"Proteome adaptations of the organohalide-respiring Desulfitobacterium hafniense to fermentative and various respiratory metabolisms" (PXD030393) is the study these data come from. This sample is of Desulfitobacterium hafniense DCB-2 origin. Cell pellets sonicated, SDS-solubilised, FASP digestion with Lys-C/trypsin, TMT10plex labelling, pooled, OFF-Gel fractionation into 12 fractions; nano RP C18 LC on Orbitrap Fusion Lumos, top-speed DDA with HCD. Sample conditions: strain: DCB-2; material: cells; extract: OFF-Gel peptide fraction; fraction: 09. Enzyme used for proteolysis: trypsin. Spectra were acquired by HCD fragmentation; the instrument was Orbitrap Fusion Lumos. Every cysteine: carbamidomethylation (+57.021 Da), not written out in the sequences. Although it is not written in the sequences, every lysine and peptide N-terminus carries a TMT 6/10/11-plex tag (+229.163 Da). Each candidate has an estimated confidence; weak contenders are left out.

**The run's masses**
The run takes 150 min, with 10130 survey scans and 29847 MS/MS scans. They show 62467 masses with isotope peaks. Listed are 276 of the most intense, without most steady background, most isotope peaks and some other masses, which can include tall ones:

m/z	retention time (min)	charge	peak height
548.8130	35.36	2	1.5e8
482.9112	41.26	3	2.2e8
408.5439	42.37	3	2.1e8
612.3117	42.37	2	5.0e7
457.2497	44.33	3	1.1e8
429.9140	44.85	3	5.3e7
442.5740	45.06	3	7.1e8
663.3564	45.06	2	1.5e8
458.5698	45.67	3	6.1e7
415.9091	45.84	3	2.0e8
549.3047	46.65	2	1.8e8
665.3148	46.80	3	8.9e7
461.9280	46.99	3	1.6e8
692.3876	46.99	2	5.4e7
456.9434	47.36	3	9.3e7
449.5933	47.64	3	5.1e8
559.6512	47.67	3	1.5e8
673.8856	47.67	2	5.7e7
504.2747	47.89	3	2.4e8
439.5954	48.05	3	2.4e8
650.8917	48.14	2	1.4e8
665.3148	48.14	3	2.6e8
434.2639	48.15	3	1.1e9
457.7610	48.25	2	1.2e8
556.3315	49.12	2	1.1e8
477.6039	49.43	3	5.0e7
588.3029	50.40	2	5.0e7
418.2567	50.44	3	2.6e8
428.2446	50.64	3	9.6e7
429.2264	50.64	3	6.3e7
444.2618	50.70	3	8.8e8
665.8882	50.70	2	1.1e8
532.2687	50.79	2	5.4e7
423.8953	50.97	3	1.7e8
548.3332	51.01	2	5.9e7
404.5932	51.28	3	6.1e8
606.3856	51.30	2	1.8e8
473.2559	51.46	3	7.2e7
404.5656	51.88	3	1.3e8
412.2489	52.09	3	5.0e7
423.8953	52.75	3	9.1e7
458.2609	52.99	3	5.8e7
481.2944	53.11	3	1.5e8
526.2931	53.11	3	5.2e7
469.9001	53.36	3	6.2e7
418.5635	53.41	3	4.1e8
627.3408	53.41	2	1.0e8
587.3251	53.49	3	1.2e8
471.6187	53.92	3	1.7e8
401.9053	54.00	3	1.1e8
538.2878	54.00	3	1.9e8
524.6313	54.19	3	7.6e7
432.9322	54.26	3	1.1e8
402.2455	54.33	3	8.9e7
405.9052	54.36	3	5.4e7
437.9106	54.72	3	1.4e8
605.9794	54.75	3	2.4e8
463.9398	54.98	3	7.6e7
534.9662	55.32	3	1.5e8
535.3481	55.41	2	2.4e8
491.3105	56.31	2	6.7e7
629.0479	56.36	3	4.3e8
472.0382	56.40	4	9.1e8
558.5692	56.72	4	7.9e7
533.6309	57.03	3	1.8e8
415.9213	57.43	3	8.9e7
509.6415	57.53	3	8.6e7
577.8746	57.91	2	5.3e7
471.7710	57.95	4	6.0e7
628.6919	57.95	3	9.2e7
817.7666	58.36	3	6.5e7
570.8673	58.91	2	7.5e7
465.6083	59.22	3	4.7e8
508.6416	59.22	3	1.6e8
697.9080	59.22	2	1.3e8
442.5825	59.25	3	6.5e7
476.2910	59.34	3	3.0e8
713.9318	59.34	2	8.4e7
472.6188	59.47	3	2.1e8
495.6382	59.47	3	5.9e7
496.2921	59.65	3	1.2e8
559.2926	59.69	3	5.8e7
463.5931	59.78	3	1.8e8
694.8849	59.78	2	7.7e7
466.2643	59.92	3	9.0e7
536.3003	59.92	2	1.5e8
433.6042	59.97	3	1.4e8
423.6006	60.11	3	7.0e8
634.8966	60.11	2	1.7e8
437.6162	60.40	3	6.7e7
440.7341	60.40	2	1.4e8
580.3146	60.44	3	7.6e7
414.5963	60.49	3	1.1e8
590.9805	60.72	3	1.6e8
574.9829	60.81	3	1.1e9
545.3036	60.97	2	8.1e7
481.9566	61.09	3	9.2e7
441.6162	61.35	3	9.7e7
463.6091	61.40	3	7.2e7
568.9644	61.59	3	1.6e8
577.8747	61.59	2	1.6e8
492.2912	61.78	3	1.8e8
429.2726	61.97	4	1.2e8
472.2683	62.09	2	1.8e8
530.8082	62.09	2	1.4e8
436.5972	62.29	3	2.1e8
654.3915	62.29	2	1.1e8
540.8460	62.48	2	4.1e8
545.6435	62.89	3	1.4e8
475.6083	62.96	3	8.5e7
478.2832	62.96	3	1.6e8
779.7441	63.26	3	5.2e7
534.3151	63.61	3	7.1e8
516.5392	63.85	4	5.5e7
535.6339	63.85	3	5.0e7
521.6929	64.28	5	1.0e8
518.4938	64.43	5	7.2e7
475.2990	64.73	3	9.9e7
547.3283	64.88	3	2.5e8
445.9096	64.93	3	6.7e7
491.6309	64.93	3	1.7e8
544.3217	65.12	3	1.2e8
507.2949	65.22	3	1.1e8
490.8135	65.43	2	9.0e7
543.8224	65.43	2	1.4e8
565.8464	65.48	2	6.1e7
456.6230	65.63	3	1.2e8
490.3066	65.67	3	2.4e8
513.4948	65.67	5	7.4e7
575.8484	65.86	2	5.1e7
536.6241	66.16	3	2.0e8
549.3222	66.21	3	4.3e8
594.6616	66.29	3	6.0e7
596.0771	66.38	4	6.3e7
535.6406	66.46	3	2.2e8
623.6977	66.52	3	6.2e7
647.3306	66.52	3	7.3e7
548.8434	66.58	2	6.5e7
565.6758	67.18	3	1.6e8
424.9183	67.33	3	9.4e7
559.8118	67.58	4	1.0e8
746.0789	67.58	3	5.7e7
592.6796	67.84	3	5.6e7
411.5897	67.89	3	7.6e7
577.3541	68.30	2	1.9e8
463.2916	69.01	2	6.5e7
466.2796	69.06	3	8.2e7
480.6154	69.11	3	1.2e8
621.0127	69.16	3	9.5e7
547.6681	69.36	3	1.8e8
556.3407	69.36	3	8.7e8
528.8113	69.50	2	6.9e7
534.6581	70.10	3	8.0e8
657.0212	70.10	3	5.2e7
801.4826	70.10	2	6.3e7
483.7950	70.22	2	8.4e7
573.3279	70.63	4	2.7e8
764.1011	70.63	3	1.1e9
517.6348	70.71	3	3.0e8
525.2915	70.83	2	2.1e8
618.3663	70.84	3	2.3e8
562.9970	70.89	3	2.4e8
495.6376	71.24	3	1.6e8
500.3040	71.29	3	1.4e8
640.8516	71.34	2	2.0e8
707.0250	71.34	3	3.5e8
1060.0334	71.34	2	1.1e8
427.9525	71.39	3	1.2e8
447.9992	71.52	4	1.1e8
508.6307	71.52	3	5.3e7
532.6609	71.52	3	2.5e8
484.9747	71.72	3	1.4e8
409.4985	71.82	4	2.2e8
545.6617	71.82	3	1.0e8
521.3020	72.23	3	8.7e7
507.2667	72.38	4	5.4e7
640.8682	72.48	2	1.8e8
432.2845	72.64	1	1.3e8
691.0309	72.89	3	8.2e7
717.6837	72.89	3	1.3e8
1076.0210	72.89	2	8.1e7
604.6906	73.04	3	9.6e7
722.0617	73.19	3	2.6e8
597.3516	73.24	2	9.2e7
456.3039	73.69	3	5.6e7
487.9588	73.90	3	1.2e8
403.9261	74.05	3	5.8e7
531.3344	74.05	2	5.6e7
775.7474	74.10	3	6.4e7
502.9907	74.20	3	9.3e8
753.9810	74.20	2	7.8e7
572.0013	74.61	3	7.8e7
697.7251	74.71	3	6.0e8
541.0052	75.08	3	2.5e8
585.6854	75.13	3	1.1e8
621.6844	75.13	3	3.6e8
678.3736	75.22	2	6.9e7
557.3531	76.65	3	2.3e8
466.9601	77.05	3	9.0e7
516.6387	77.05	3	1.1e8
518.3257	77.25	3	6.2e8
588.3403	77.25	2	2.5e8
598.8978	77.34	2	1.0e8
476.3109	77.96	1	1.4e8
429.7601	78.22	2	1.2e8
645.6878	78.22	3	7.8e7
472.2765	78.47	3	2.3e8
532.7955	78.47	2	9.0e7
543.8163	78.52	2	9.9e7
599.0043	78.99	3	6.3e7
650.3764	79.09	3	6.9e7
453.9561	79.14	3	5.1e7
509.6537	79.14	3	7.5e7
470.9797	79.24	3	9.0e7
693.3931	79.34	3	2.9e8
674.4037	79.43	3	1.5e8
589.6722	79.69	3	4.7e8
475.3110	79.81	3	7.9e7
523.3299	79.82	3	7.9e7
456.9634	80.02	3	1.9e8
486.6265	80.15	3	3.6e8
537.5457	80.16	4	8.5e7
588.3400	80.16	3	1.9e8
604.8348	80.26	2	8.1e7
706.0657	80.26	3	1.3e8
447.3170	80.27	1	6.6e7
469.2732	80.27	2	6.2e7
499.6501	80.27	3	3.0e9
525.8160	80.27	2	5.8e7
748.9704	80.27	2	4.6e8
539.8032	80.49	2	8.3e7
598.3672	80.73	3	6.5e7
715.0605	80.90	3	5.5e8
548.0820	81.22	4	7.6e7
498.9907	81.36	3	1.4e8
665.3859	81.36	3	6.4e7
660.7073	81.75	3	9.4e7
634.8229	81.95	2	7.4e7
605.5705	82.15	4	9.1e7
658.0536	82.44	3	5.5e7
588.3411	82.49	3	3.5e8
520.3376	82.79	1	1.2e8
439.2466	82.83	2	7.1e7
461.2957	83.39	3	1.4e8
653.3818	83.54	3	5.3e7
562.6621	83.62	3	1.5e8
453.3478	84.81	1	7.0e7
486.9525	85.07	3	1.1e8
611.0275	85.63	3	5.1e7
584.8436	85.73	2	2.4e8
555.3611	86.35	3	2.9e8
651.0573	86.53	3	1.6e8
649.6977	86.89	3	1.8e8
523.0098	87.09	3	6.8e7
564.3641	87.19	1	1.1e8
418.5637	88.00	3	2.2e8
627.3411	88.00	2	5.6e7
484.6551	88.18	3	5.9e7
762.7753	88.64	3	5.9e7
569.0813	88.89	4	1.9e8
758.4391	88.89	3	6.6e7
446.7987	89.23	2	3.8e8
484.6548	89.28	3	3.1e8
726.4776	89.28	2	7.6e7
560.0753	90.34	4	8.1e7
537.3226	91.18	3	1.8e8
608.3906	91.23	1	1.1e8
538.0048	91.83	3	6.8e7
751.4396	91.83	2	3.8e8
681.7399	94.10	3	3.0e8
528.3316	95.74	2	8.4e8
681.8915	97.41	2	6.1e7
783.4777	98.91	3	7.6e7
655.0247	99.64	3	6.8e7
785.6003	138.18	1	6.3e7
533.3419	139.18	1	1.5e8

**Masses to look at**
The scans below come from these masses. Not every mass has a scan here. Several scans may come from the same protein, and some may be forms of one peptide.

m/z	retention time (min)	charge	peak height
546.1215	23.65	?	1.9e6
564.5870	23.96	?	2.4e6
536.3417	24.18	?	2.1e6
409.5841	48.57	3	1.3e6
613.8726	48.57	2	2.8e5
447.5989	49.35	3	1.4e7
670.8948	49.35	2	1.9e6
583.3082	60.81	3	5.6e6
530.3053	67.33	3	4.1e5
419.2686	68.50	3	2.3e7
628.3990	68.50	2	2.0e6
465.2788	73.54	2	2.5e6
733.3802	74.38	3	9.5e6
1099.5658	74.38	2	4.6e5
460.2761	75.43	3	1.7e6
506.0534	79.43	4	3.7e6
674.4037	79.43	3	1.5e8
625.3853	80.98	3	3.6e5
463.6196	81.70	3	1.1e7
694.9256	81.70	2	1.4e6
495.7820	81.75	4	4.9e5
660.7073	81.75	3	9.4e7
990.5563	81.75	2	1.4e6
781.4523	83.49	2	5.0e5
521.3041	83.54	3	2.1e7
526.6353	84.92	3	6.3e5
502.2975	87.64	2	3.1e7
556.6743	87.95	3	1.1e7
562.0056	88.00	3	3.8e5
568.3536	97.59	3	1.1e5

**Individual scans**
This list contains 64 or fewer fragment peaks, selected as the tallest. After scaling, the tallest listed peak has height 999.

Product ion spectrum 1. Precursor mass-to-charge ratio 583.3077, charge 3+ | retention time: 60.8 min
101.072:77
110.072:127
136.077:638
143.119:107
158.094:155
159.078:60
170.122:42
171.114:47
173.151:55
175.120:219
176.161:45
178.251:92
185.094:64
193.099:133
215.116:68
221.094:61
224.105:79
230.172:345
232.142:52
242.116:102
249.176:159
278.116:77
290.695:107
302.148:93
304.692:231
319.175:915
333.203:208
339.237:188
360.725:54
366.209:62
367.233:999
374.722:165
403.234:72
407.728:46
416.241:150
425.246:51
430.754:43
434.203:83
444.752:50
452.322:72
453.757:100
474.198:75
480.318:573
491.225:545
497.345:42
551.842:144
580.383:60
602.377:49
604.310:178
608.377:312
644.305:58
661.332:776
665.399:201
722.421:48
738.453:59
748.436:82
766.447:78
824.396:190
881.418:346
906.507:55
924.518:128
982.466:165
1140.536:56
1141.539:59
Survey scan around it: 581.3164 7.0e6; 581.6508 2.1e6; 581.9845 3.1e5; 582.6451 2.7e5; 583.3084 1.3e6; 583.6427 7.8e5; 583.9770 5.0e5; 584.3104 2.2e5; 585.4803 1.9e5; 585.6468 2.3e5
Candidates:
1. HLQGTTGYGLGDSGR: 0.99
Fragment annotation: 175.120: y1 +R, 232.142: y2 +G, 319.175: y3 +S, 434.203: y4 +D, 491.225: y5 +G, 604.310: y6 +L, 661.332: y7 +G, 824.396: y8 +Y, 881.418: y9 +G, 982.466: y10 +T, 1140.536: y12 +GT, 367.233: b1 +H, 480.318: b2 +L, 608.377: b3 +Q, 304.692: b3²⁺, 665.399: b4 +G, 333.203: b4²⁺, 766.447: b5 +T, 924.518: b7 +TG, 158.094: y1-NH3, 215.116: y2-NH3, 302.148: y3-NH3, 474.198: y5-NH3, 644.305: y7-NH3, 748.436: b5-H2O, 374.722: b5-H2O²⁺, 425.246: b6-H2O²⁺, 906.507: b7-H2O, 453.757: b7-H2O²⁺, 339.237: a1, 452.322: a2, 580.383: a3, 738.453: a5, 143.119: GL-CO internal, 159.078: GT internal, 171.114: GL internal, 193.099: GY-CO internal, 221.094: GY internal, 278.116: GYG internal, 101.072: immonium Q, 110.072: immonium H, 136.077: immonium Y, 230.172: whole tag, 1141.539: y12 iso1

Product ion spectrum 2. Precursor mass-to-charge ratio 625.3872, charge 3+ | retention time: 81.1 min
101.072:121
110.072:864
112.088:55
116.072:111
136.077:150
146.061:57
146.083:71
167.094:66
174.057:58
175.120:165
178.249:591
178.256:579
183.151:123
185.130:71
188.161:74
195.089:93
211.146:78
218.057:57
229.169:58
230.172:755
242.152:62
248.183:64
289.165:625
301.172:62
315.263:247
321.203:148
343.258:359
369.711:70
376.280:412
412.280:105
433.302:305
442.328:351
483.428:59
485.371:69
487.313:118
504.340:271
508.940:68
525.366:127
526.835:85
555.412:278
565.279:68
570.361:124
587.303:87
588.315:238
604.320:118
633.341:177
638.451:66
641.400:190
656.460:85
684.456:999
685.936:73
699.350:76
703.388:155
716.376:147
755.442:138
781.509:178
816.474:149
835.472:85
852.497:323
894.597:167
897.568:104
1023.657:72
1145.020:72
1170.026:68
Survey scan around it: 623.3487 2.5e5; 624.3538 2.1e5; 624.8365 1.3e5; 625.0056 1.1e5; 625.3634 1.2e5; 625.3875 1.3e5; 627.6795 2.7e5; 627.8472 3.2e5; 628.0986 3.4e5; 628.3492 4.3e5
Candidates:
1. IVIEPIQPNHQK: 0.99
Fragment annotation: 376.280: y1 +K, 504.340: y2 +Q, 641.400: y3 +H, 321.203: y3²⁺, 755.442: y4 +N, 852.497: y5 +P, 343.258: b1 +I, 442.328: b2 +V, 555.412: b3 +I, 684.456: b4 +E, 781.509: b5 +P, 894.597: b6 +I, 487.313: y2-NH3, 369.711: y4-NH3²⁺, 835.472: y5-NH3, 315.263: a1, 656.460: a4, 183.151: PI-CO internal, 211.146: PI internal, 242.152: IQ internal, 101.072: immonium Q, 110.072: immonium H, 230.172: whole tag

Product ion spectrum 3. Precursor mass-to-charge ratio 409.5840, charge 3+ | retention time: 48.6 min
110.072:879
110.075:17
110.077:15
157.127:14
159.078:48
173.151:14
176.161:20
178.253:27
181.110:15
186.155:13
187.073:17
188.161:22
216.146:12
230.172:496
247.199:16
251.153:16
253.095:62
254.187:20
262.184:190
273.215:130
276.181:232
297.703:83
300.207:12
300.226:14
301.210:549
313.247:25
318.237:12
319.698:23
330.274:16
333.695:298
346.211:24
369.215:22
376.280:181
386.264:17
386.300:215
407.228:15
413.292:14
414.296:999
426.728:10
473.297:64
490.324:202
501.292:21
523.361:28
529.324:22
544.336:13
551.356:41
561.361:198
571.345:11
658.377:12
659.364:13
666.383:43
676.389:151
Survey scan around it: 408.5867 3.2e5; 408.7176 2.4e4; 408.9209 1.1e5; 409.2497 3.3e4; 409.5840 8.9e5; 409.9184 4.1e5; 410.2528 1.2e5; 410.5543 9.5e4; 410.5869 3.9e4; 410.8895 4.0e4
Candidates:
1. ALHDANK: 0.99
Fragment annotation: 376.280: y1 +K, 490.324: y2 +N, 561.361: y3 +A, 676.389: y4 +D, 407.228: y5²⁺ +H, 301.210: b1 +A, 414.296: b2 +L, 551.356: b3 +H, 276.181: b3²⁺, 666.383: b4 +D, 333.695: b4²⁺, 369.215: b5²⁺ +A, 473.297: y2-NH3, 544.336: y3-NH3, 658.377: y4-H2O, 659.364: y4-NH3, 273.215: a1, 386.300: a2, 523.361: a3, 159.078: DA-CO internal, 187.073: DA internal, 251.153: LH internal, 253.095: HD internal, 110.072: immonium H, 230.172: whole tag

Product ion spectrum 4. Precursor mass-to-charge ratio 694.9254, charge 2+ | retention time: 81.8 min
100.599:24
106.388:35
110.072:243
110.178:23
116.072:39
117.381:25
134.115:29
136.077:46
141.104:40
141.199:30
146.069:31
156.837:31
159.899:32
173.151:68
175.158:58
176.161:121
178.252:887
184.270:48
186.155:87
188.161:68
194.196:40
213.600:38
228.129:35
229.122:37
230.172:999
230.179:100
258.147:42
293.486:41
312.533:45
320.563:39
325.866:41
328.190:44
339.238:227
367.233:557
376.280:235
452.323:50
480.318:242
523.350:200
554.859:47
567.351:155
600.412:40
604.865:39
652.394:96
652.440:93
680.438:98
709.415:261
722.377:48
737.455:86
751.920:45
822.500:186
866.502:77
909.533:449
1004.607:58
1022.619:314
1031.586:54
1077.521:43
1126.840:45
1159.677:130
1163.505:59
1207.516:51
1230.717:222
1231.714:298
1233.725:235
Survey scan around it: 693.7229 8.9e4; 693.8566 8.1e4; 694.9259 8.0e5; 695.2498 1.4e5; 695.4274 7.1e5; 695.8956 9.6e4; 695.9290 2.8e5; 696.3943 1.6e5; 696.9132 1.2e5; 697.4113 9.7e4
Candidates:
1. HLSLGEFK: 0.99
Fragment annotation: 376.280: y1 +K, 523.350: y2 +F, 652.394: y3 +E, 709.415: y4 +G, 822.500: y5 +L, 909.533: y6 +S, 1022.619: y7 +L, 367.233: b1 +H, 480.318: b2 +L, 567.351: b3 +S, 680.438: b4 +L, 737.455: b5 +G, 866.502: b6 +E, 1004.607: y7-H2O, 339.238: a1, 452.323: a2, 652.440: a4, 258.147: SLG internal, 110.072: immonium H, 230.172: whole tag

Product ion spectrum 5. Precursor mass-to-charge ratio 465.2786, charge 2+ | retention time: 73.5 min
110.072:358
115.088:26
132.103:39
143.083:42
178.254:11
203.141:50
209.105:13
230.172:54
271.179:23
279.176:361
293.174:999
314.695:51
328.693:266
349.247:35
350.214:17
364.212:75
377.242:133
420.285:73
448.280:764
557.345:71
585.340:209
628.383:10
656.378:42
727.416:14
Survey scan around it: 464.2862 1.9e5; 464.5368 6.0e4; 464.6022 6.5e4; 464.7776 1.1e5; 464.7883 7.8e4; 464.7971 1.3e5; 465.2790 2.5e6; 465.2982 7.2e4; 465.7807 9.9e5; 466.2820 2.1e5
Candidates:
1. FAHAAAL: 0.99
Fragment annotation: 132.103: y1 +L, 203.141: y2 +A, 377.242: b1 +F, 448.280: b2 +A, 585.340: b3 +H, 656.378: b4 +A, 328.693: b4²⁺, 727.416: b5 +A, 364.212: b5²⁺, 349.247: a1, 420.285: a2, 557.345: a3, 628.383: a4, 115.088: AA-CO internal, 143.083: AA internal, 209.105: AH internal, 110.072: immonium H, 230.172: whole tag

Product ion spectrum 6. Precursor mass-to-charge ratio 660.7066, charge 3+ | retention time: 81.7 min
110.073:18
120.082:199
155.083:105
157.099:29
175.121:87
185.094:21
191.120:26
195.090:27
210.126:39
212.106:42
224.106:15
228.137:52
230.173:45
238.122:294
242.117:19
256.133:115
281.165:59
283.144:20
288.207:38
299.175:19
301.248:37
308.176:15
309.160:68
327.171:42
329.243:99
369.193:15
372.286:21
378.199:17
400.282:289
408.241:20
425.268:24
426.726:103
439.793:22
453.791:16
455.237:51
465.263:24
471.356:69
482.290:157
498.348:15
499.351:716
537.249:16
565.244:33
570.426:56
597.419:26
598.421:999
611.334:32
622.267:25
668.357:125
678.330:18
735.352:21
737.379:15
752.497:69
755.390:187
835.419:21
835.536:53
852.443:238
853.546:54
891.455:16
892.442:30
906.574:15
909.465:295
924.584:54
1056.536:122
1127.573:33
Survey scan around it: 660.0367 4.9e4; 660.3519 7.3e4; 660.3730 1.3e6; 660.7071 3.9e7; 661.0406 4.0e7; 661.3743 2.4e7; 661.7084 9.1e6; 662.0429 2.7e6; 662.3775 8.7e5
Candidates:
1. VAVVPGTAFGPSGEGHIR: 0.99
Fragment annotation: 175.121: y1 +R, 288.207: y2 +I, 425.268: y3 +H, 482.290: y4 +G, 611.334: y5 +E, 668.357: y6 +G, 755.390: y7 +S, 378.199: y7²⁺, 852.443: y8 +P, 426.726: y8²⁺, 909.465: y9 +G, 455.237: y9²⁺, 1056.536: y10 +F, 1127.573: y11 +A, 329.243: b1 +V, 400.282: b2 +A, 499.351: b3 +V, 598.421: b4 +V, 752.497: b6 +PG, 853.546: b7 +T, 924.584: b8 +A, 408.241: y3-NH3, 465.263: y4-NH3, 737.379: y7-H2O, 369.193: y7-H2O²⁺, 835.419: y8-NH3, 891.455: y9-H2O, 892.442: y9-NH3, 835.536: b7-H2O, 906.574: b8-H2O, 301.248: a1, 372.286: a2, 471.356: a3, 570.426: a4, 155.083: PG internal, 157.099: PS-CO internal, 185.094: PS internal, 195.090: GH internal, 224.106: GPS-H2O internal, 238.122: PGT-H2O internal, 242.117: GPS internal, 256.133: PGT internal, 308.176: GHI internal, 327.171: PGTA internal, 565.244: PSGEGH internal, 110.073: immonium H, 120.082: immonium F, 230.173: whole tag

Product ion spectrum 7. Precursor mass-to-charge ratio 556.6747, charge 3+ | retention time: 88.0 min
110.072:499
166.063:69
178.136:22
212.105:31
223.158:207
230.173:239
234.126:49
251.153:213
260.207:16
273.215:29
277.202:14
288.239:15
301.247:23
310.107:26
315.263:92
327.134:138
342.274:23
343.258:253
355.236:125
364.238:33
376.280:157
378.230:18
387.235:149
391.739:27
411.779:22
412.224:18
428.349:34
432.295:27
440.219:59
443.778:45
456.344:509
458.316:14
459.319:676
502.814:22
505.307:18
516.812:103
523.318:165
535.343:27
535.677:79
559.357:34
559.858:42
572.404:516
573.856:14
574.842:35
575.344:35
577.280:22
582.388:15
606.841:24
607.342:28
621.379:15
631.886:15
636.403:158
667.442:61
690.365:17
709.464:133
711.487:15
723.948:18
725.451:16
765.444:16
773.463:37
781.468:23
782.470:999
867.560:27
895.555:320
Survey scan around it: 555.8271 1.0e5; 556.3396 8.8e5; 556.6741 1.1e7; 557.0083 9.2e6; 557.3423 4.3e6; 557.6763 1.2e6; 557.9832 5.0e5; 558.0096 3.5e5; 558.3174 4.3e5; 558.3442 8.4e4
Candidates:
1. ILPNDIHIM[+15.9949]K: 0.99
Fragment annotation: 376.280: y1 +K, 523.318: y2 +M[+15.9949], 636.403: y3 +I, 773.463: y4 +H, 387.235: y4²⁺, 443.778: y5²⁺ +I, 606.841: y8²⁺ +PND, 343.258: b1 +I, 456.344: b2 +L, 667.442: b4 +PN, 782.470: b5 +D, 895.555: b6 +I, 516.812: b7²⁺ +H, 459.319: y2-CH4SO, 505.307: y2-H2O, 572.404: y3-CH4SO, 709.464: y4-CH4SO, 355.236: y4-CH4SO²⁺, 411.779: y5-CH4SO²⁺, 574.842: y8-CH4SO²⁺, 765.444: b5-NH3, 315.263: a1, 428.349: a2, 867.560: a6, 535.343: parent-CH4SO³⁺, 212.105: PN internal, 223.158: IH-CO internal, 251.153: IH internal, 327.134: PND internal, 364.238: IHI internal, 440.219: LPND internal, 577.280: PNDIH internal, 690.365: PNDIHI internal, 110.072: immonium H, 230.173: whole tag, 575.344: y8-CH4SO²⁺ iso1, 607.342: y8²⁺ iso1

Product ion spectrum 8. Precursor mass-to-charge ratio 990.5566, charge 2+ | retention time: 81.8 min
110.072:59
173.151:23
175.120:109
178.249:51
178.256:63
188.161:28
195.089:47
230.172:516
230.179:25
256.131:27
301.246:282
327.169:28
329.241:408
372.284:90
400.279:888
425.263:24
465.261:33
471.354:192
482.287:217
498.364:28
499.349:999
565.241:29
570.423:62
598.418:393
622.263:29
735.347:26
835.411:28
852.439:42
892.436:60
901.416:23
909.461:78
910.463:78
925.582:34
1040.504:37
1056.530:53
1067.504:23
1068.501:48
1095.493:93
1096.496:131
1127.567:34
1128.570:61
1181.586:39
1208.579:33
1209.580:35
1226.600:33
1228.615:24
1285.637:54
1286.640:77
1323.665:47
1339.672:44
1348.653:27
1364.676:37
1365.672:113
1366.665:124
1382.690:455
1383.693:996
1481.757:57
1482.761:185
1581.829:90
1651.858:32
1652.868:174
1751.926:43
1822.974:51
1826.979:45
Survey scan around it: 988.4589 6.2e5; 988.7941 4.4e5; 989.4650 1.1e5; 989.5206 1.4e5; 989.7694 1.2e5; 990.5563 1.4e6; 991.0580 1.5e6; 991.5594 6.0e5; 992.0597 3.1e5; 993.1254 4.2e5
The same neutral mass as scan 6, at another charge and at about the same time. The peaks in common include that scan's b4, y1, y3, y4, y8, y9, y10 and y11.
Candidates:
1. VAVVPGTAFGPSGEGHIR: 0.99
Fragment annotation: 175.120: y1 +R, 425.263: y3 +HI, 482.287: y4 +G, 852.439: y8, 909.461: y9 +G, 1056.530: y10 +F, 1127.567: y11 +A, 1228.615: y12 +T, 1285.637: y13 +G, 1382.690: y14 +P, 1481.757: y15 +V, 1651.858: y17 +AV, 329.241: b1 +V, 400.279: b2 +A, 499.349: b3 +V, 598.418: b4 +V, 465.261: y4-NH3, 835.411: y8-NH3, 892.436: y9-NH3, 1364.676: y14-H2O, 1365.672: y14-NH3, 301.246: a1, 372.284: a2, 471.354: a3, 570.423: a4, 195.089: GH internal, 256.131: PGT internal, 327.169: PGTA internal, 565.241: PSGEGH internal, 110.072: immonium H, 230.172: whole tag, 910.463: y9 iso1, 1286.640: y13 iso1, 1366.665: y14-NH3 iso1

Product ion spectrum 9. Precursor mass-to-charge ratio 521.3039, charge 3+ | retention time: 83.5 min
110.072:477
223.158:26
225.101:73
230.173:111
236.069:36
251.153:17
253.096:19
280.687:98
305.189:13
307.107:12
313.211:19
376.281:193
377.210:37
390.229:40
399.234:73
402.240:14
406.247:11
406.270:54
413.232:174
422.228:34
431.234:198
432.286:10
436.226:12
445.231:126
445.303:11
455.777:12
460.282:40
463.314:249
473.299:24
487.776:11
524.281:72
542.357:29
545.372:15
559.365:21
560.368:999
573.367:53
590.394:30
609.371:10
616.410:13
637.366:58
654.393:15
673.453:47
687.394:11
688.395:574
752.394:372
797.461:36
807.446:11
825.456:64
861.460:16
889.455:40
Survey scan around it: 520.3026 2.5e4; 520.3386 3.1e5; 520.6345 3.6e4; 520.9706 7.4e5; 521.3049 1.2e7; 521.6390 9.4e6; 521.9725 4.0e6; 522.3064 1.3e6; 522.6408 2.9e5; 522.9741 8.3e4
Candidates:
1. M[+15.9949]FLDHLPSK: 0.99
Fragment annotation: 376.281: y1 +K, 463.314: y2 +S, 560.368: y3 +P, 280.687: y3²⁺, 673.453: y4 +L, 377.210: b1 +M[+15.9949], 524.281: b2 +F, 637.366: b3 +L, 752.394: b4 +D, 889.455: b5 +H, 445.231: b5²⁺, 445.303: y2-H2O, 223.158: y2-H2O²⁺, 542.357: y3-H2O, 460.282: b2-CH4SO, 573.367: b3-CH4SO, 688.395: b4-CH4SO, 825.456: b5-CH4SO, 436.226: b5-H2O²⁺, 609.371: a3, 861.460: a5, 225.101: DH-CO internal, 251.153: HL internal, 253.096: DH internal, 110.072: immonium H, 230.173: whole tag

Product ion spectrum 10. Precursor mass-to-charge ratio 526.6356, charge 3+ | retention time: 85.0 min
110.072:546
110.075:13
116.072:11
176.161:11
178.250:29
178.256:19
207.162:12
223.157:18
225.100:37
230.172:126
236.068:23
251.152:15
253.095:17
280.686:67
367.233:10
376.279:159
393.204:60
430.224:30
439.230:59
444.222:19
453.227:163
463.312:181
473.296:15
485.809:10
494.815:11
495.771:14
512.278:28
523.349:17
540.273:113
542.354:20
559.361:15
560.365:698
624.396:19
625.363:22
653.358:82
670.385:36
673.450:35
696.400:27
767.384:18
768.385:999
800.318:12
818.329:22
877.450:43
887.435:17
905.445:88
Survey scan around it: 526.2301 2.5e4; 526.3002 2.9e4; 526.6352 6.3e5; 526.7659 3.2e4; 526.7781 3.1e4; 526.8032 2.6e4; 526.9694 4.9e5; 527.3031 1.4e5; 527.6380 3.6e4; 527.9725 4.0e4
Relative to scan 9, this peptide measures about 16.00 Da heavier. Recurring here: scan 9's y1, y2, y3, y3²⁺ and y4. Moved by the same mass: scan 9's b1 to 393.204, b2 to 540.273, b3 to 653.358, b4 to 768.385, b5 to 905.445.
Candidates:
1. M[+31.9898]FLDHLPSK: 0.90
Fragment annotation: 376.279: y1 +K, 463.312: y2 +S, 560.365: y3 +P, 280.686: y3²⁺, 673.450: y4 +L, 393.204: b1 +M[+31.9898], 540.273: b2 +F, 653.358: b3 +L, 768.385: b4 +D, 905.445: b5 +H, 453.227: b5²⁺, 223.157: y2-H2O²⁺, 542.354: y3-H2O, 887.435: b5-H2O, 444.222: b5-H2O²⁺, 512.278: a2, 625.363: a3, 877.450: a5, 225.100: DH-CO internal, 251.152: HL internal, 253.095: DH internal, 110.072: immonium H, 230.172: whole tag

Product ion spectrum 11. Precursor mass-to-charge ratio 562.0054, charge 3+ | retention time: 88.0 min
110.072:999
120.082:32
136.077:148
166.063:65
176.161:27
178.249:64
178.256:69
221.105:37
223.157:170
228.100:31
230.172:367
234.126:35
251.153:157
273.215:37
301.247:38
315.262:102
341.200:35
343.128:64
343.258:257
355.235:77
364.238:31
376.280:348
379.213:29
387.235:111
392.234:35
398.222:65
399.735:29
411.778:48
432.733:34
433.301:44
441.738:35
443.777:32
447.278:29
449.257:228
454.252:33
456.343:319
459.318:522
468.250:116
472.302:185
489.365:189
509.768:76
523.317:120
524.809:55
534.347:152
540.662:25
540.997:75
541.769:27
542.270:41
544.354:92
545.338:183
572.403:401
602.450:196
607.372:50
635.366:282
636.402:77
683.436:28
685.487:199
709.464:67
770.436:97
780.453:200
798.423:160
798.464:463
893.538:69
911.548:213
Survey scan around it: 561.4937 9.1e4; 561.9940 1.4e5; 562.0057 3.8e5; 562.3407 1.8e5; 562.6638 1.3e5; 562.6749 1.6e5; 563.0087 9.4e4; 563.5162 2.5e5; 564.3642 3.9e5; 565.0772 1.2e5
Against scan 7, the neutral mass is about 15.99 Da heavier. The peaks in common include scan 7's b1, b2, y1, y2, y3, y4²⁺ and y5²⁺. Shifted by that mass, divided by the ion's charge: that scan's b4 to 683.436, b5 to 798.464, b6 to 911.548, b7²⁺ to 524.809.
Candidates:
1. ILP[+15.9949]NDIHIM[+15.9949]K: 0.75
Fragment annotation: 376.280: y1 +K, 523.317: y2 +M[+15.9949], 636.402: y3 +I, 387.235: y4²⁺ +H, 443.777: y5²⁺ +I, 343.258: b1 +I, 456.343: b2 +L, 683.436: b4 +P[+15.9949]N, 798.464: b5 +D, 911.548: b6 +I, 524.809: b7²⁺ +H, 459.318: y2-CH4SO, 572.403: y3-CH4SO, 709.464: y4-CH4SO, 355.235: y4-CH4SO²⁺, 411.778: y5-CH4SO²⁺, 780.453: b5-H2O, 893.538: b6-H2O, 315.262: a1, 343.128: P[+15.9949]ND internal, 364.238: IHI internal, 110.072: immonium H, 230.172: whole tag

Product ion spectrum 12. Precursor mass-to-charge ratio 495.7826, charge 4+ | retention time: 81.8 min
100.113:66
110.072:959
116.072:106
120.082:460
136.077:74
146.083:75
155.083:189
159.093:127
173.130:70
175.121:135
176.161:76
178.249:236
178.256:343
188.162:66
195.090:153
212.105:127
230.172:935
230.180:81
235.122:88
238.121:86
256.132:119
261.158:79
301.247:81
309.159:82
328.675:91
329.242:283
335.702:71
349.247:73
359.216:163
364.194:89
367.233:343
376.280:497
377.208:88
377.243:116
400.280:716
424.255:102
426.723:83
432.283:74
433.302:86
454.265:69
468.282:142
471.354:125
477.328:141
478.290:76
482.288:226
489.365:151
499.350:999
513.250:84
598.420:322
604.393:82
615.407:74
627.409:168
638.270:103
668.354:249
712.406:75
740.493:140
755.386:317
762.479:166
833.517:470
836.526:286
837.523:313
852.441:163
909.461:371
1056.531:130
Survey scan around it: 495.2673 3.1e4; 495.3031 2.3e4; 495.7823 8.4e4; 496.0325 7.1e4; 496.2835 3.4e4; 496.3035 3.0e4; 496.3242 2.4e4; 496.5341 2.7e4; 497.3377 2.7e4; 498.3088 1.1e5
Same neutral mass as scan 8, in a different charge state and at about the same time. The peaks in common include that scan's b2, b3, b4, y1, y4, y8, y9 and y10.
Candidates:
1. VAVVPGTAFGPSGEGHIR: 0.99
Fragment annotation: 175.121: y1 +R, 482.288: y4 +GHI, 668.354: y6 +GE, 755.386: y7 +S, 852.441: y8 +P, 426.723: y8²⁺, 909.461: y9 +G, 1056.531: y10 +F, 329.242: b1 +V, 400.280: b2 +A, 499.350: b3 +V, 598.420: b4 +V, 301.247: a1, 471.354: a3, 155.083: PG internal, 195.090: GH internal, 238.121: PGT-H2O internal, 256.132: PGT internal, 110.072: immonium H, 120.082: immonium F, 230.172: whole tag

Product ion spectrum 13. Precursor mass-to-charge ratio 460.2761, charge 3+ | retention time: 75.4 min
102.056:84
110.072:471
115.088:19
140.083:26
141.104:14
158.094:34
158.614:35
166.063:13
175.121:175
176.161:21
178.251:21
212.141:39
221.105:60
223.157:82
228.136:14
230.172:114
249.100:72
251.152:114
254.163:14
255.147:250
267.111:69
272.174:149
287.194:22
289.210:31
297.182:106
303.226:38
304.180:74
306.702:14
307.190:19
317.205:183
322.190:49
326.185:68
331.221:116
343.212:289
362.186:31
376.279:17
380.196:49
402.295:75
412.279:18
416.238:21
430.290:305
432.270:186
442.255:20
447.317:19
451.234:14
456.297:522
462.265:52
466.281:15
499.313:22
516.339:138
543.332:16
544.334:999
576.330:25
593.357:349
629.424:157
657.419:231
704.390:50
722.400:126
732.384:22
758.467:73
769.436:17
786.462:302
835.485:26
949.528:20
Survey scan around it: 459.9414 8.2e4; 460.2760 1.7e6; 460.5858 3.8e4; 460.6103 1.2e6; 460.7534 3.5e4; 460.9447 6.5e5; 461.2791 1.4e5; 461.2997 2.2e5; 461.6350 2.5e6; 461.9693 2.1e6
Candidates:
1. SLNIEHLAPR: 0.99
Fragment annotation: 175.121: y1 +R, 272.174: y2 +P, 343.212: y3 +A, 456.297: y4 +L, 593.357: y5 +H, 297.182: y5²⁺, 722.400: y6 +E, 835.485: y7 +I, 949.528: y8 +N, 317.205: b1 +S, 430.290: b2 +L, 544.334: b3 +N, 657.419: b4 +I, 786.462: b5 +E, 462.265: b6²⁺ +H, 158.094: y1-NH3, 254.163: y2-H2O, 255.147: y2-NH3, 326.185: y3-NH3, 576.330: y5-NH3, 704.390: y6-H2O, 412.279: b2-H2O, 769.436: b5-NH3, 289.210: a1, 402.295: a2, 516.339: a3, 629.424: a4, 758.467: a5, 223.157: HL-CO internal, 228.136: LN internal, 249.100: EH-H2O internal, 251.152: HL internal, 267.111: EH internal, 322.190: HLA internal, 362.186: IEH-H2O internal, 380.196: IEH internal, 451.234: EHLA internal, 102.056: immonium E, 110.072: immonium H, 230.172: whole tag

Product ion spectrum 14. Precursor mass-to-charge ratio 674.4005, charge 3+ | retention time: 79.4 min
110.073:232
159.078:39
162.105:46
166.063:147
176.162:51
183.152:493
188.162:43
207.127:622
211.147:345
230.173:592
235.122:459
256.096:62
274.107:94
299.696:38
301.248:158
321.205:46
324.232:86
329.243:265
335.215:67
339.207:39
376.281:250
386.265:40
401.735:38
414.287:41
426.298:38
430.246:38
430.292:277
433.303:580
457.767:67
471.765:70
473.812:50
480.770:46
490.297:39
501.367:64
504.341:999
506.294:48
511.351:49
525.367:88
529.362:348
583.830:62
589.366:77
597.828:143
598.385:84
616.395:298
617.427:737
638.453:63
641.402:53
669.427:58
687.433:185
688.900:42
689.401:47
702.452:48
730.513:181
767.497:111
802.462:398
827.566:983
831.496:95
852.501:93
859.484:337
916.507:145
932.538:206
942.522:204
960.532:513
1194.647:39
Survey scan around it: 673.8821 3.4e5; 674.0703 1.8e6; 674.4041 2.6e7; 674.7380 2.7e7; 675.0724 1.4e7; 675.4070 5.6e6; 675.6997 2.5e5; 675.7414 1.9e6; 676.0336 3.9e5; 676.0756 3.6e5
Compared with scan 2, the neutral mass is about 147.04 Da heavier. Recurring here: scan 2's y1, y2, y3, y3²⁺ and y5. Moved by the same mass: scan 2's b1 to 490.297 (b2 here), b2 to 589.366 (b3 here), b3 to 702.452 (b4 here), b4 to 831.496 (b5 here).
Candidates:
1. M[+15.9949]IVIEPIQPNHQK: 0.99
Fragment annotation: 376.281: y1 +K, 504.341: y2 +Q, 641.402: y3 +H, 321.205: y3²⁺, 852.501: y5 +PN, 490.297: b2 +M[+15.9949]I, 589.366: b3 +V, 702.452: b4 +I, 831.496: b5 +E, 426.298: b2-CH4SO, 525.367: b3-CH4SO, 638.453: b4-CH4SO, 767.497: b5-CH4SO, 110.073: immonium H, 230.173: whole tag

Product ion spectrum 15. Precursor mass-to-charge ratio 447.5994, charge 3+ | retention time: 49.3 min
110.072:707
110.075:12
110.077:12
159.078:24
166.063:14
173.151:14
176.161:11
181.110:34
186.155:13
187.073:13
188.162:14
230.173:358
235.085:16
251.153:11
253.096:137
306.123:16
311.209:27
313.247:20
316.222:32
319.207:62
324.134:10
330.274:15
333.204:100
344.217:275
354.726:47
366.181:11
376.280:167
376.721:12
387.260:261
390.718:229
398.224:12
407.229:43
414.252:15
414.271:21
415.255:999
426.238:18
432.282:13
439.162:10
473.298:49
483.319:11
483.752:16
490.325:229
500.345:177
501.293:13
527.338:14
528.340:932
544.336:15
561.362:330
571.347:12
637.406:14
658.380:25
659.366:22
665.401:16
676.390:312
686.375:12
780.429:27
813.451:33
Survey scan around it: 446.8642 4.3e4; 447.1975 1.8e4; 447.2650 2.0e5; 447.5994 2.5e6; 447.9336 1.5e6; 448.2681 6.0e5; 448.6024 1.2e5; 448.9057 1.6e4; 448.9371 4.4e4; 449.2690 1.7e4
Compared with scan 3, this peptide measures about 114.05 Da heavier. Shared peaks include scan 3's y1, y2, y3, y4 and y5²⁺. Shifted by that mass, divided by the ion's charge: that scan's b1 to 415.255 (b2 here), b2 to 528.340 (b3 here), b3 to 665.401 (b4 here), b3²⁺ to 333.204 (b4²⁺ here), b4 to 780.429 (b5 here).
Candidates:
1. NALHDANK: 0.99
Fragment annotation: 376.280: y1 +K, 490.325: y2 +N, 561.362: y3 +A, 676.390: y4 +D, 813.451: y5 +H, 407.229: y5²⁺, 344.217: b1 +N, 415.255: b2 +A, 528.340: b3 +L, 665.401: b4 +H, 333.204: b4²⁺, 780.429: b5 +D, 390.718: b5²⁺, 426.238: b6²⁺ +A, 473.298: y2-NH3, 544.336: y3-NH3, 658.380: y4-H2O, 659.366: y4-NH3, 398.224: b2-NH3, 316.222: a1, 387.260: a2, 500.345: a3, 637.406: a4, 159.078: DA-CO internal, 187.073: DA internal, 251.153: LH internal, 253.096: HD internal, 324.134: HDA internal, 366.181: LHD internal, 110.072: immonium H, 230.173: whole tag

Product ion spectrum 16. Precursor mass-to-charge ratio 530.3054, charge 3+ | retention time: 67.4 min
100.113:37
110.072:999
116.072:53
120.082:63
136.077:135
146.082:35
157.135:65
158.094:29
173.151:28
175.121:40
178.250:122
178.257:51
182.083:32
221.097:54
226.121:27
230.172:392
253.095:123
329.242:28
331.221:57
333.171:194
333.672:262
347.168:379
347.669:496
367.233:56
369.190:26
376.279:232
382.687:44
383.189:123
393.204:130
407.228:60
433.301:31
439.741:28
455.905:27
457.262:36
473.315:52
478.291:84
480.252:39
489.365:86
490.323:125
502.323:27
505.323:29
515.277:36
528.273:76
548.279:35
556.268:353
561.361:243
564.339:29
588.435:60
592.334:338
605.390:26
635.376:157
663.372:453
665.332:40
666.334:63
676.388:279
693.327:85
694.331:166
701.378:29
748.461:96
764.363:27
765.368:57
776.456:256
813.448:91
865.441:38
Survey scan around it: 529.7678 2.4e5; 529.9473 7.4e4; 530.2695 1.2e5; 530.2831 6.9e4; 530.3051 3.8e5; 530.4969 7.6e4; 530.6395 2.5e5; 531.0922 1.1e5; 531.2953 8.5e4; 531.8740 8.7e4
Against scan 15, the neutral mass is about 248.12 Da heavier. The peaks in common include that scan's y1, y2, y3, y4, y5 and y5²⁺. Moved by the same mass, divided by the ion's charge: that scan's b1 to 592.334 (b3 here), b2 to 663.372 (b4 here), b3 to 776.456 (b5 here), b4²⁺ to 457.262 (b6²⁺ here).
Candidates:
1. TFNALHDANK: 0.99
Fragment annotation: 376.279: y1 +K, 490.323: y2 +N, 561.361: y3 +A, 676.388: y4 +D, 813.448: y5 +H, 407.228: y5²⁺, 331.221: b1 +T, 478.291: b2 +F, 592.334: b3 +N, 663.372: b4 +A, 776.456: b5 +L, 457.262: b6²⁺ +H, 564.339: a3, 635.376: a4, 748.461: a5, 253.095: HD internal, 110.072: immonium H, 120.082: immonium F, 230.172: whole tag

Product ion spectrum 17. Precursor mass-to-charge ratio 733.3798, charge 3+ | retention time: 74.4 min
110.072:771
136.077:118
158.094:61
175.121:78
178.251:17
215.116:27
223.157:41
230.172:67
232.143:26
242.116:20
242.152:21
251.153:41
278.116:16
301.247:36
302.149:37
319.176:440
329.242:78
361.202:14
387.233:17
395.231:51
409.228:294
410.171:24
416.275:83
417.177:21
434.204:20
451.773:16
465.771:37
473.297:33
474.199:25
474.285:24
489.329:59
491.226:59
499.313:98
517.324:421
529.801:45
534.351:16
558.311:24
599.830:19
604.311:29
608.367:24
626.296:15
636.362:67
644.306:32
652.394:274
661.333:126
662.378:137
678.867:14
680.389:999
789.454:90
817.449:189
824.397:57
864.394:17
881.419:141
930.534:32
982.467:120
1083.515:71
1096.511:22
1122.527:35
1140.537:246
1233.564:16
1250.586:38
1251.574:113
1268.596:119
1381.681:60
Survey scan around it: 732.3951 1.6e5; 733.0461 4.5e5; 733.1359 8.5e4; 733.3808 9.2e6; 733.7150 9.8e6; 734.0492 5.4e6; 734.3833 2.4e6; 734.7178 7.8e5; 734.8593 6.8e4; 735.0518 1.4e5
Against scan 1, the neutral mass is about 450.22 Da heavier. Recurring here: that scan's y4, y5, y6, y7, y8, y9, y10 and y12. Moved by the same mass, divided by the ion's charge: that scan's b1 to 817.449 (b5 here), b2 to 930.534 (b6 here), b3²⁺ to 529.801 (b7²⁺ here), b4²⁺ to 558.311 (b8²⁺ here).
Candidates:
1. VSTYHLQGTTGYGLGDSGR: 0.99
Fragment annotation: 175.121: y1 +R, 232.143: y2 +G, 319.176: y3 +S, 434.204: y4 +D, 491.226: y5 +G, 604.311: y6 +L, 661.333: y7 +G, 824.397: y8 +Y, 881.419: y9 +G, 982.467: y10 +T, 1083.515: y11 +T, 1140.537: y12 +G, 1268.596: y13 +Q, 1381.681: y14 +L, 329.242: b1 +V, 416.275: b2 +S, 517.324: b3 +T, 680.389: b4 +Y, 817.449: b5 +H, 409.228: b5²⁺, 930.534: b6 +L, 465.771: b6²⁺, 529.801: b7²⁺ +Q, 558.311: b8²⁺ +G, 158.094: y1-NH3, 215.116: y2-NH3, 302.149: y3-NH3, 417.177: y4-NH3, 474.199: y5-NH3, 644.306: y7-NH3, 864.394: y9-NH3, 1122.527: y12-H2O, 1250.586: y13-H2O, 1251.574: y13-NH3, 499.313: b3-H2O, 662.378: b4-H2O, 599.830: b9-H2O²⁺, 678.867: b11-H2O²⁺, 301.247: a1, 489.329: a3, 652.394: a4, 789.454: a5, 223.157: HL-CO internal, 242.152: LQ internal, 251.153: HL internal, 278.116: GYG internal, 110.072: immonium H, 136.077: immonium Y, 230.172: whole tag

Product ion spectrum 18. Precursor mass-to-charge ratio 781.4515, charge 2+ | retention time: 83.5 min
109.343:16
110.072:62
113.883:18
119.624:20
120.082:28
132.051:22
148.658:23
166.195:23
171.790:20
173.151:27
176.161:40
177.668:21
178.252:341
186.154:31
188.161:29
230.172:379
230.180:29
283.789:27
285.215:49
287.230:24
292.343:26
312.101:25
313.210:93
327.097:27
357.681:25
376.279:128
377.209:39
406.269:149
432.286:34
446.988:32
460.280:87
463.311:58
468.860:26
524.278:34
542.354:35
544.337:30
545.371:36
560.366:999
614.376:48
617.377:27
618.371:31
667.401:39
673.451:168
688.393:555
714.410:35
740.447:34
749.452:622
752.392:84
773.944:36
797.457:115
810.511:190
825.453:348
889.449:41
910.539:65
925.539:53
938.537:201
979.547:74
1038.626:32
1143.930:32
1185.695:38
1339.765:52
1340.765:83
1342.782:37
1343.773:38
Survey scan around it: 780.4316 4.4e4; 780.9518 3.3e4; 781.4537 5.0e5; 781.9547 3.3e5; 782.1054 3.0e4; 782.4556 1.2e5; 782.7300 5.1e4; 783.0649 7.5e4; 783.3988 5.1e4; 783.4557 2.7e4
Same neutral mass as scan 9, in a different charge state and at about the same time. Recurring here: scan 9's b1, b2, b4, b5, y1, y2, y3 and y4.
Candidates:
1. M[+15.9949]FLDHLPSK: 0.99
Fragment annotation: 376.279: y1 +K, 463.311: y2 +S, 560.366: y3 +P, 673.451: y4 +L, 810.511: y5 +H, 925.539: y6 +D, 1038.626: y7 +L, 1185.695: y8 +F, 377.209: b1 +M[+15.9949], 524.278: b2 +F, 752.392: b4 +LD, 889.449: b5 +H, 542.354: y3-H2O, 460.280: b2-CH4SO, 688.393: b4-CH4SO, 825.453: b5-CH4SO, 938.537: b6-CH4SO, 749.452: parent-CH4SO²⁺, 110.072: immonium H, 120.082: immonium F, 230.172: whole tag

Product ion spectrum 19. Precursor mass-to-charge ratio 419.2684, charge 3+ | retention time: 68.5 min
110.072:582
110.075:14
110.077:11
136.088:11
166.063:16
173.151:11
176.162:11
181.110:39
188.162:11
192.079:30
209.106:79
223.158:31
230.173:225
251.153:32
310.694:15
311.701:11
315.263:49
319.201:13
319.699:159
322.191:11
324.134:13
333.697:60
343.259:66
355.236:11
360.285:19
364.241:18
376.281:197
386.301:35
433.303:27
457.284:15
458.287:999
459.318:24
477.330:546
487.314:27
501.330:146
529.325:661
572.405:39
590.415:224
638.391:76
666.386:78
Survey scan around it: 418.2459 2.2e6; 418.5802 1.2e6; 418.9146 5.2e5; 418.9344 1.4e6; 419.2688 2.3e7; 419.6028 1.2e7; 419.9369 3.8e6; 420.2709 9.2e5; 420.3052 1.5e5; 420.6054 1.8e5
Candidates:
1. IDAHLTK: 0.99
Fragment annotation: 376.281: y1 +K, 477.330: y2 +T, 590.415: y3 +L, 364.241: y4²⁺ +H, 343.259: b1 +I, 458.287: b2 +D, 529.325: b3 +A, 666.386: b4 +H, 333.697: b4²⁺, 459.318: y2-H2O, 572.405: y3-H2O, 355.236: y4-H2O²⁺, 315.263: a1, 501.330: a3, 638.391: a4, 181.110: AH-CO internal, 209.106: AH internal, 223.158: HL-CO internal, 251.153: HL internal, 322.191: AHL internal, 324.134: DAH internal, 110.072: immonium H, 230.173: whole tag

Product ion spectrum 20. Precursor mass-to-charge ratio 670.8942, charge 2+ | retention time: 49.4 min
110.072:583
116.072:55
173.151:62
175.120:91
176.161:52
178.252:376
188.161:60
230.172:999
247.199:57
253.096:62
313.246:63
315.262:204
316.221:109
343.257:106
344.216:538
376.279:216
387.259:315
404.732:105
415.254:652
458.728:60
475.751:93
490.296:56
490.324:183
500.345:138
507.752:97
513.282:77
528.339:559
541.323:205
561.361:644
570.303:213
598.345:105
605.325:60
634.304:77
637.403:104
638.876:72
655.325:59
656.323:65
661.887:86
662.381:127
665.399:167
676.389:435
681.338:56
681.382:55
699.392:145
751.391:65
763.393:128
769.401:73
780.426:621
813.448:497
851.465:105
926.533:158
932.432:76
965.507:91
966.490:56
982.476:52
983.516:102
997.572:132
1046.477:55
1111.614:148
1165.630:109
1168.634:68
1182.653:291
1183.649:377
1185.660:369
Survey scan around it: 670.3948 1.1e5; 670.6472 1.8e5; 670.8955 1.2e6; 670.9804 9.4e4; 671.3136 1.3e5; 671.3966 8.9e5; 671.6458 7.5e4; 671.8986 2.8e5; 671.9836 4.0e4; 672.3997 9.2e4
Same neutral mass as scan 15, in a different charge state and at about the same time. Recurring here: scan 15's b3, b4, b5, y1, y2, y3, y4 and y5.
Candidates:
1. NALHDANK: 0.99
Fragment annotation: 376.279: y1 +K, 490.324: y2 +N, 561.361: y3 +A, 676.389: y4 +D, 813.448: y5 +H, 926.533: y6 +L, 997.572: y7 +A, 344.216: b1 +N, 415.254: b2 +A, 528.339: b3 +L, 665.399: b4 +H, 780.426: b5 +D, 851.465: b6 +A, 965.507: b7 +N, 763.393: b5-NH3, 316.221: a1, 387.259: a2, 500.345: a3, 637.403: a4, 661.887: parent-H2O²⁺, 662.381: parent-NH3²⁺, 253.096: HD internal, 110.072: immonium H, 230.172: whole tag

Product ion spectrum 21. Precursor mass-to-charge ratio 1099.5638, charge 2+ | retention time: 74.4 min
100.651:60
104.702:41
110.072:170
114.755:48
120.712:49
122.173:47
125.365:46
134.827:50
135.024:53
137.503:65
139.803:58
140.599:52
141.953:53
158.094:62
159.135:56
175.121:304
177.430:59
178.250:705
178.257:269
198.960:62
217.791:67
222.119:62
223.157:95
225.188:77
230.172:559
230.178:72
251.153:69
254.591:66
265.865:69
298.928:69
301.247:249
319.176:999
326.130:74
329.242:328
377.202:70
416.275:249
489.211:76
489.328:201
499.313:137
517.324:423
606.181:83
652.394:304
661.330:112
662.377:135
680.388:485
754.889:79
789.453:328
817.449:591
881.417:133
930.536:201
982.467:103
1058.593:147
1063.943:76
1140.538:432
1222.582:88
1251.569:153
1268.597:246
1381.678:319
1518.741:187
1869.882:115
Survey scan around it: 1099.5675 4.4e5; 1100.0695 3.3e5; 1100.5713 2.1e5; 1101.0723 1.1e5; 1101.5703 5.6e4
Same neutral mass as scan 17, in a different charge state and at about the same time. Recurring here: that scan's y1, y3, y7, y9, y10, y12, y13 and y14.
Candidates:
1. VSTYHLQGTTGYGLGDSGR: 0.99
Fragment annotation: 175.121: y1 +R, 319.176: y3 +SG, 661.330: y7, 881.417: y9 +GY, 982.467: y10 +T, 1140.538: y12 +GT, 1268.597: y13 +Q, 1381.678: y14 +L, 1518.741: y15 +H, 1869.882: y18 +STY, 329.242: b1 +V, 416.275: b2 +S, 517.324: b3 +T, 680.388: b4 +Y, 817.449: b5 +H, 930.536: b6 +L, 1058.593: b7 +Q, 158.094: y1-NH3, 1251.569: y13-NH3, 499.313: b3-H2O, 662.377: b4-H2O, 301.247: a1, 489.328: a3, 652.394: a4, 789.453: a5, 223.157: HL-CO internal, 251.153: HL internal, 489.211: STYH internal, 110.072: immonium H, 230.172: whole tag

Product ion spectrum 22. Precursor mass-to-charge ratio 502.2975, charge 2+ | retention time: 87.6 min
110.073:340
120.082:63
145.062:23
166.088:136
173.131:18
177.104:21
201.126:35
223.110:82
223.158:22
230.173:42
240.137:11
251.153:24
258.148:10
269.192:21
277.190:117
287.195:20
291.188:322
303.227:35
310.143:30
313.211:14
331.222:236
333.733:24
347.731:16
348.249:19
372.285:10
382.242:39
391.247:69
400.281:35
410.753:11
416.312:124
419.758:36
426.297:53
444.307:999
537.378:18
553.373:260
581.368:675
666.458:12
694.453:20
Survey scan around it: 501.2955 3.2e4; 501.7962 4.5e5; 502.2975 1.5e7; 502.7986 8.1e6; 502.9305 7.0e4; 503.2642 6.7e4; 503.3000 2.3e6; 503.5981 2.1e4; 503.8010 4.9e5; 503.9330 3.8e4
Candidates:
1. TLHISGF: 0.98
Fragment annotation: 166.088: y1 +F, 223.110: y2 +G, 310.143: y3 +S, 331.222: b1 +T, 444.307: b2 +L, 581.368: b3 +H, 694.453: b4 +I, 347.731: b4²⁺, 391.247: b5²⁺ +S, 419.758: b6²⁺ +G, 426.297: b2-H2O, 382.242: b5-H2O²⁺, 410.753: b6-H2O²⁺, 303.227: a1, 416.312: a2, 553.373: a3, 666.458: a4, 145.062: SG internal, 173.131: IS-CO internal, 201.126: IS internal, 223.158: LH-CO internal, 240.137: ISG-H2O internal, 251.153: LH internal, 258.148: ISG internal, 110.073: immonium H, 120.082: immonium F, 230.173: whole tag

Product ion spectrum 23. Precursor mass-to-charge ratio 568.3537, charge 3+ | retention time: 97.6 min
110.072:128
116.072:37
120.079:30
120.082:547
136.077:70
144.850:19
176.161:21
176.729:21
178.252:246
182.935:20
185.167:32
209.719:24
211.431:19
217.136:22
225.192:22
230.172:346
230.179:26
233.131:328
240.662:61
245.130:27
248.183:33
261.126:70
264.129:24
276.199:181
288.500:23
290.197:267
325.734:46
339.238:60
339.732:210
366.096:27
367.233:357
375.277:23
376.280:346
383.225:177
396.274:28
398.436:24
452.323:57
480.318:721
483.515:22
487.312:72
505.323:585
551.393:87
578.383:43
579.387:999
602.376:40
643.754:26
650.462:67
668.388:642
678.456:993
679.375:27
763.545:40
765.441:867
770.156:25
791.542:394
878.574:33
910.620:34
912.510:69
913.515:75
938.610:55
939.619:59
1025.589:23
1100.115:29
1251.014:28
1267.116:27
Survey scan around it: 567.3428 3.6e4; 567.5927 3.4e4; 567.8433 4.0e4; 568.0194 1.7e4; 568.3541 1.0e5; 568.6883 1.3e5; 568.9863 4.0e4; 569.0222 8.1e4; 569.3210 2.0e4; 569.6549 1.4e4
Candidates:
1. HLVVLFPYEK: 0.99
Fragment annotation: 376.280: y1 +K, 505.323: y2 +E, 668.388: y3 +Y, 765.441: y4 +P, 383.225: y4²⁺, 912.510: y5 +F, 1025.589: y6 +L, 367.233: b1 +H, 480.318: b2 +L, 240.662: b2²⁺, 579.387: b3 +V, 290.197: b3²⁺, 678.456: b4 +V, 339.732: b4²⁺, 791.542: b5 +L, 396.274: b5²⁺, 938.610: b6 +F, 487.312: y2-H2O, 339.238: a1, 452.323: a2, 551.393: a3, 650.462: a4, 763.545: a5, 910.620: a6, 217.136: FP-CO internal, 233.131: PY-CO internal, 245.130: FP internal, 261.126: PY internal, 110.072: immonium H, 120.082: immonium F, 136.077: immonium Y, 230.172: whole tag, 913.515: y5 iso1, 939.619: b6 iso1

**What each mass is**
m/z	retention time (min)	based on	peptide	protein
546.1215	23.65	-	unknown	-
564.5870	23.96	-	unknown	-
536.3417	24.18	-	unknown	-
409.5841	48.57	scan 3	ALHDANK	dnaA
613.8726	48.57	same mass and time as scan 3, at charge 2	ALHDANK	dnaA
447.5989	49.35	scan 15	NALHDANK	dnaA
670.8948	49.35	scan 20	NALHDANK	dnaA
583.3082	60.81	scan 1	HLQGTTGYGLGDSGR	Aluminium resistance family protein (B8FWD7)
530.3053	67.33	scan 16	TFNALHDANK	dnaA
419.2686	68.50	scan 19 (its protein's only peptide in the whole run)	IDAHLTK	Transcriptional regulator, GntR family (B8G276) (rests on one peptide)
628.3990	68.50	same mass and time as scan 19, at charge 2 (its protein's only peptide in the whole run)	IDAHLTK	Transcriptional regulator, GntR family (B8G276) (rests on one peptide)
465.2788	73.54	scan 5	FAHAAAL	dnaA
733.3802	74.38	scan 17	VSTYHLQGTTGYGLGDSGR	Aluminium resistance family protein (B8FWD7)
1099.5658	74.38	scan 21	VSTYHLQGTTGYGLGDSGR	Aluminium resistance family protein (B8FWD7)
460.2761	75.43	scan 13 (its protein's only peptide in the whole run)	SLNIEHLAPR	ABC transporter related (B8FXZ1) (rests on one peptide)
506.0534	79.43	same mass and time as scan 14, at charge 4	M[+15.9949]IVIEPIQPNHQK	Flagellar protein FlaG protein (B8FTS7)
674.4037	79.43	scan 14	M[+15.9949]IVIEPIQPNHQK	Flagellar protein FlaG protein (B8FTS7)
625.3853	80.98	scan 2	IVIEPIQPNHQK	Flagellar protein FlaG protein (B8FTS7)
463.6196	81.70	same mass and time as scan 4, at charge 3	HLSLGEFK	dnaA
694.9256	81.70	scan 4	HLSLGEFK	dnaA
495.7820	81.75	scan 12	VAVVPGTAFGPSGEGHIR	Aminotransferase (B8FTJ7)
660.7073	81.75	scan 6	VAVVPGTAFGPSGEGHIR	Aminotransferase (B8FTJ7)
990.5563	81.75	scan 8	VAVVPGTAFGPSGEGHIR	Aminotransferase (B8FTJ7)
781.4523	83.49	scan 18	M[+15.9949]FLDHLPSK	Aluminium resistance family protein (B8FWD7)
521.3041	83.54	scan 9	M[+15.9949]FLDHLPSK	Aluminium resistance family protein (B8FWD7)
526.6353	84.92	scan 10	M[+31.9898]FLDHLPSK	Aluminium resistance family protein (B8FWD7)
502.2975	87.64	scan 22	TLHISGF	Aminotransferase (B8FTJ7)
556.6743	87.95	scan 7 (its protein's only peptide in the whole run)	ILPNDIHIM[+15.9949]K	potA (rests on one peptide)
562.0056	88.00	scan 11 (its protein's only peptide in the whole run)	ILP[+15.9949]NDIHIM[+15.9949]K (uncertain)	potA, if the peptide is right (rests on one peptide)
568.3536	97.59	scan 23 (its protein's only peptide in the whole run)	HLVVLFPYEK	Transcriptional regulator, CdaR (B8FU02) (rests on one peptide)

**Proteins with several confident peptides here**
- Scans 1, 9, 10, 17, 18 and 21: 3 peptides of Aluminium resistance family protein (Dhaf_2723, B8FWD7). These scans cover residues 1-9 and 48-66 of its 420 residues.
- Scans 2 and 14: 2 peptides of Flagellar protein FlaG protein (Dhaf_4161, B8FTS7). These scans cover residues 1-13 of its 125 residues.
- Scans 3, 4, 5, 15, 16 and 20: 5 peptides of Chromosomal replication initiator protein DnaA (dnaA, B8FXW6). These scans cover residues 129-135, 233-242 and 369-376 of its 449 residues.
- Scans 6, 8, 12 and 22: 2 peptides of Aminotransferase (Dhaf_2403, B8FTJ7). These scans cover residues 226-232 and 344-361 of its 387 residues.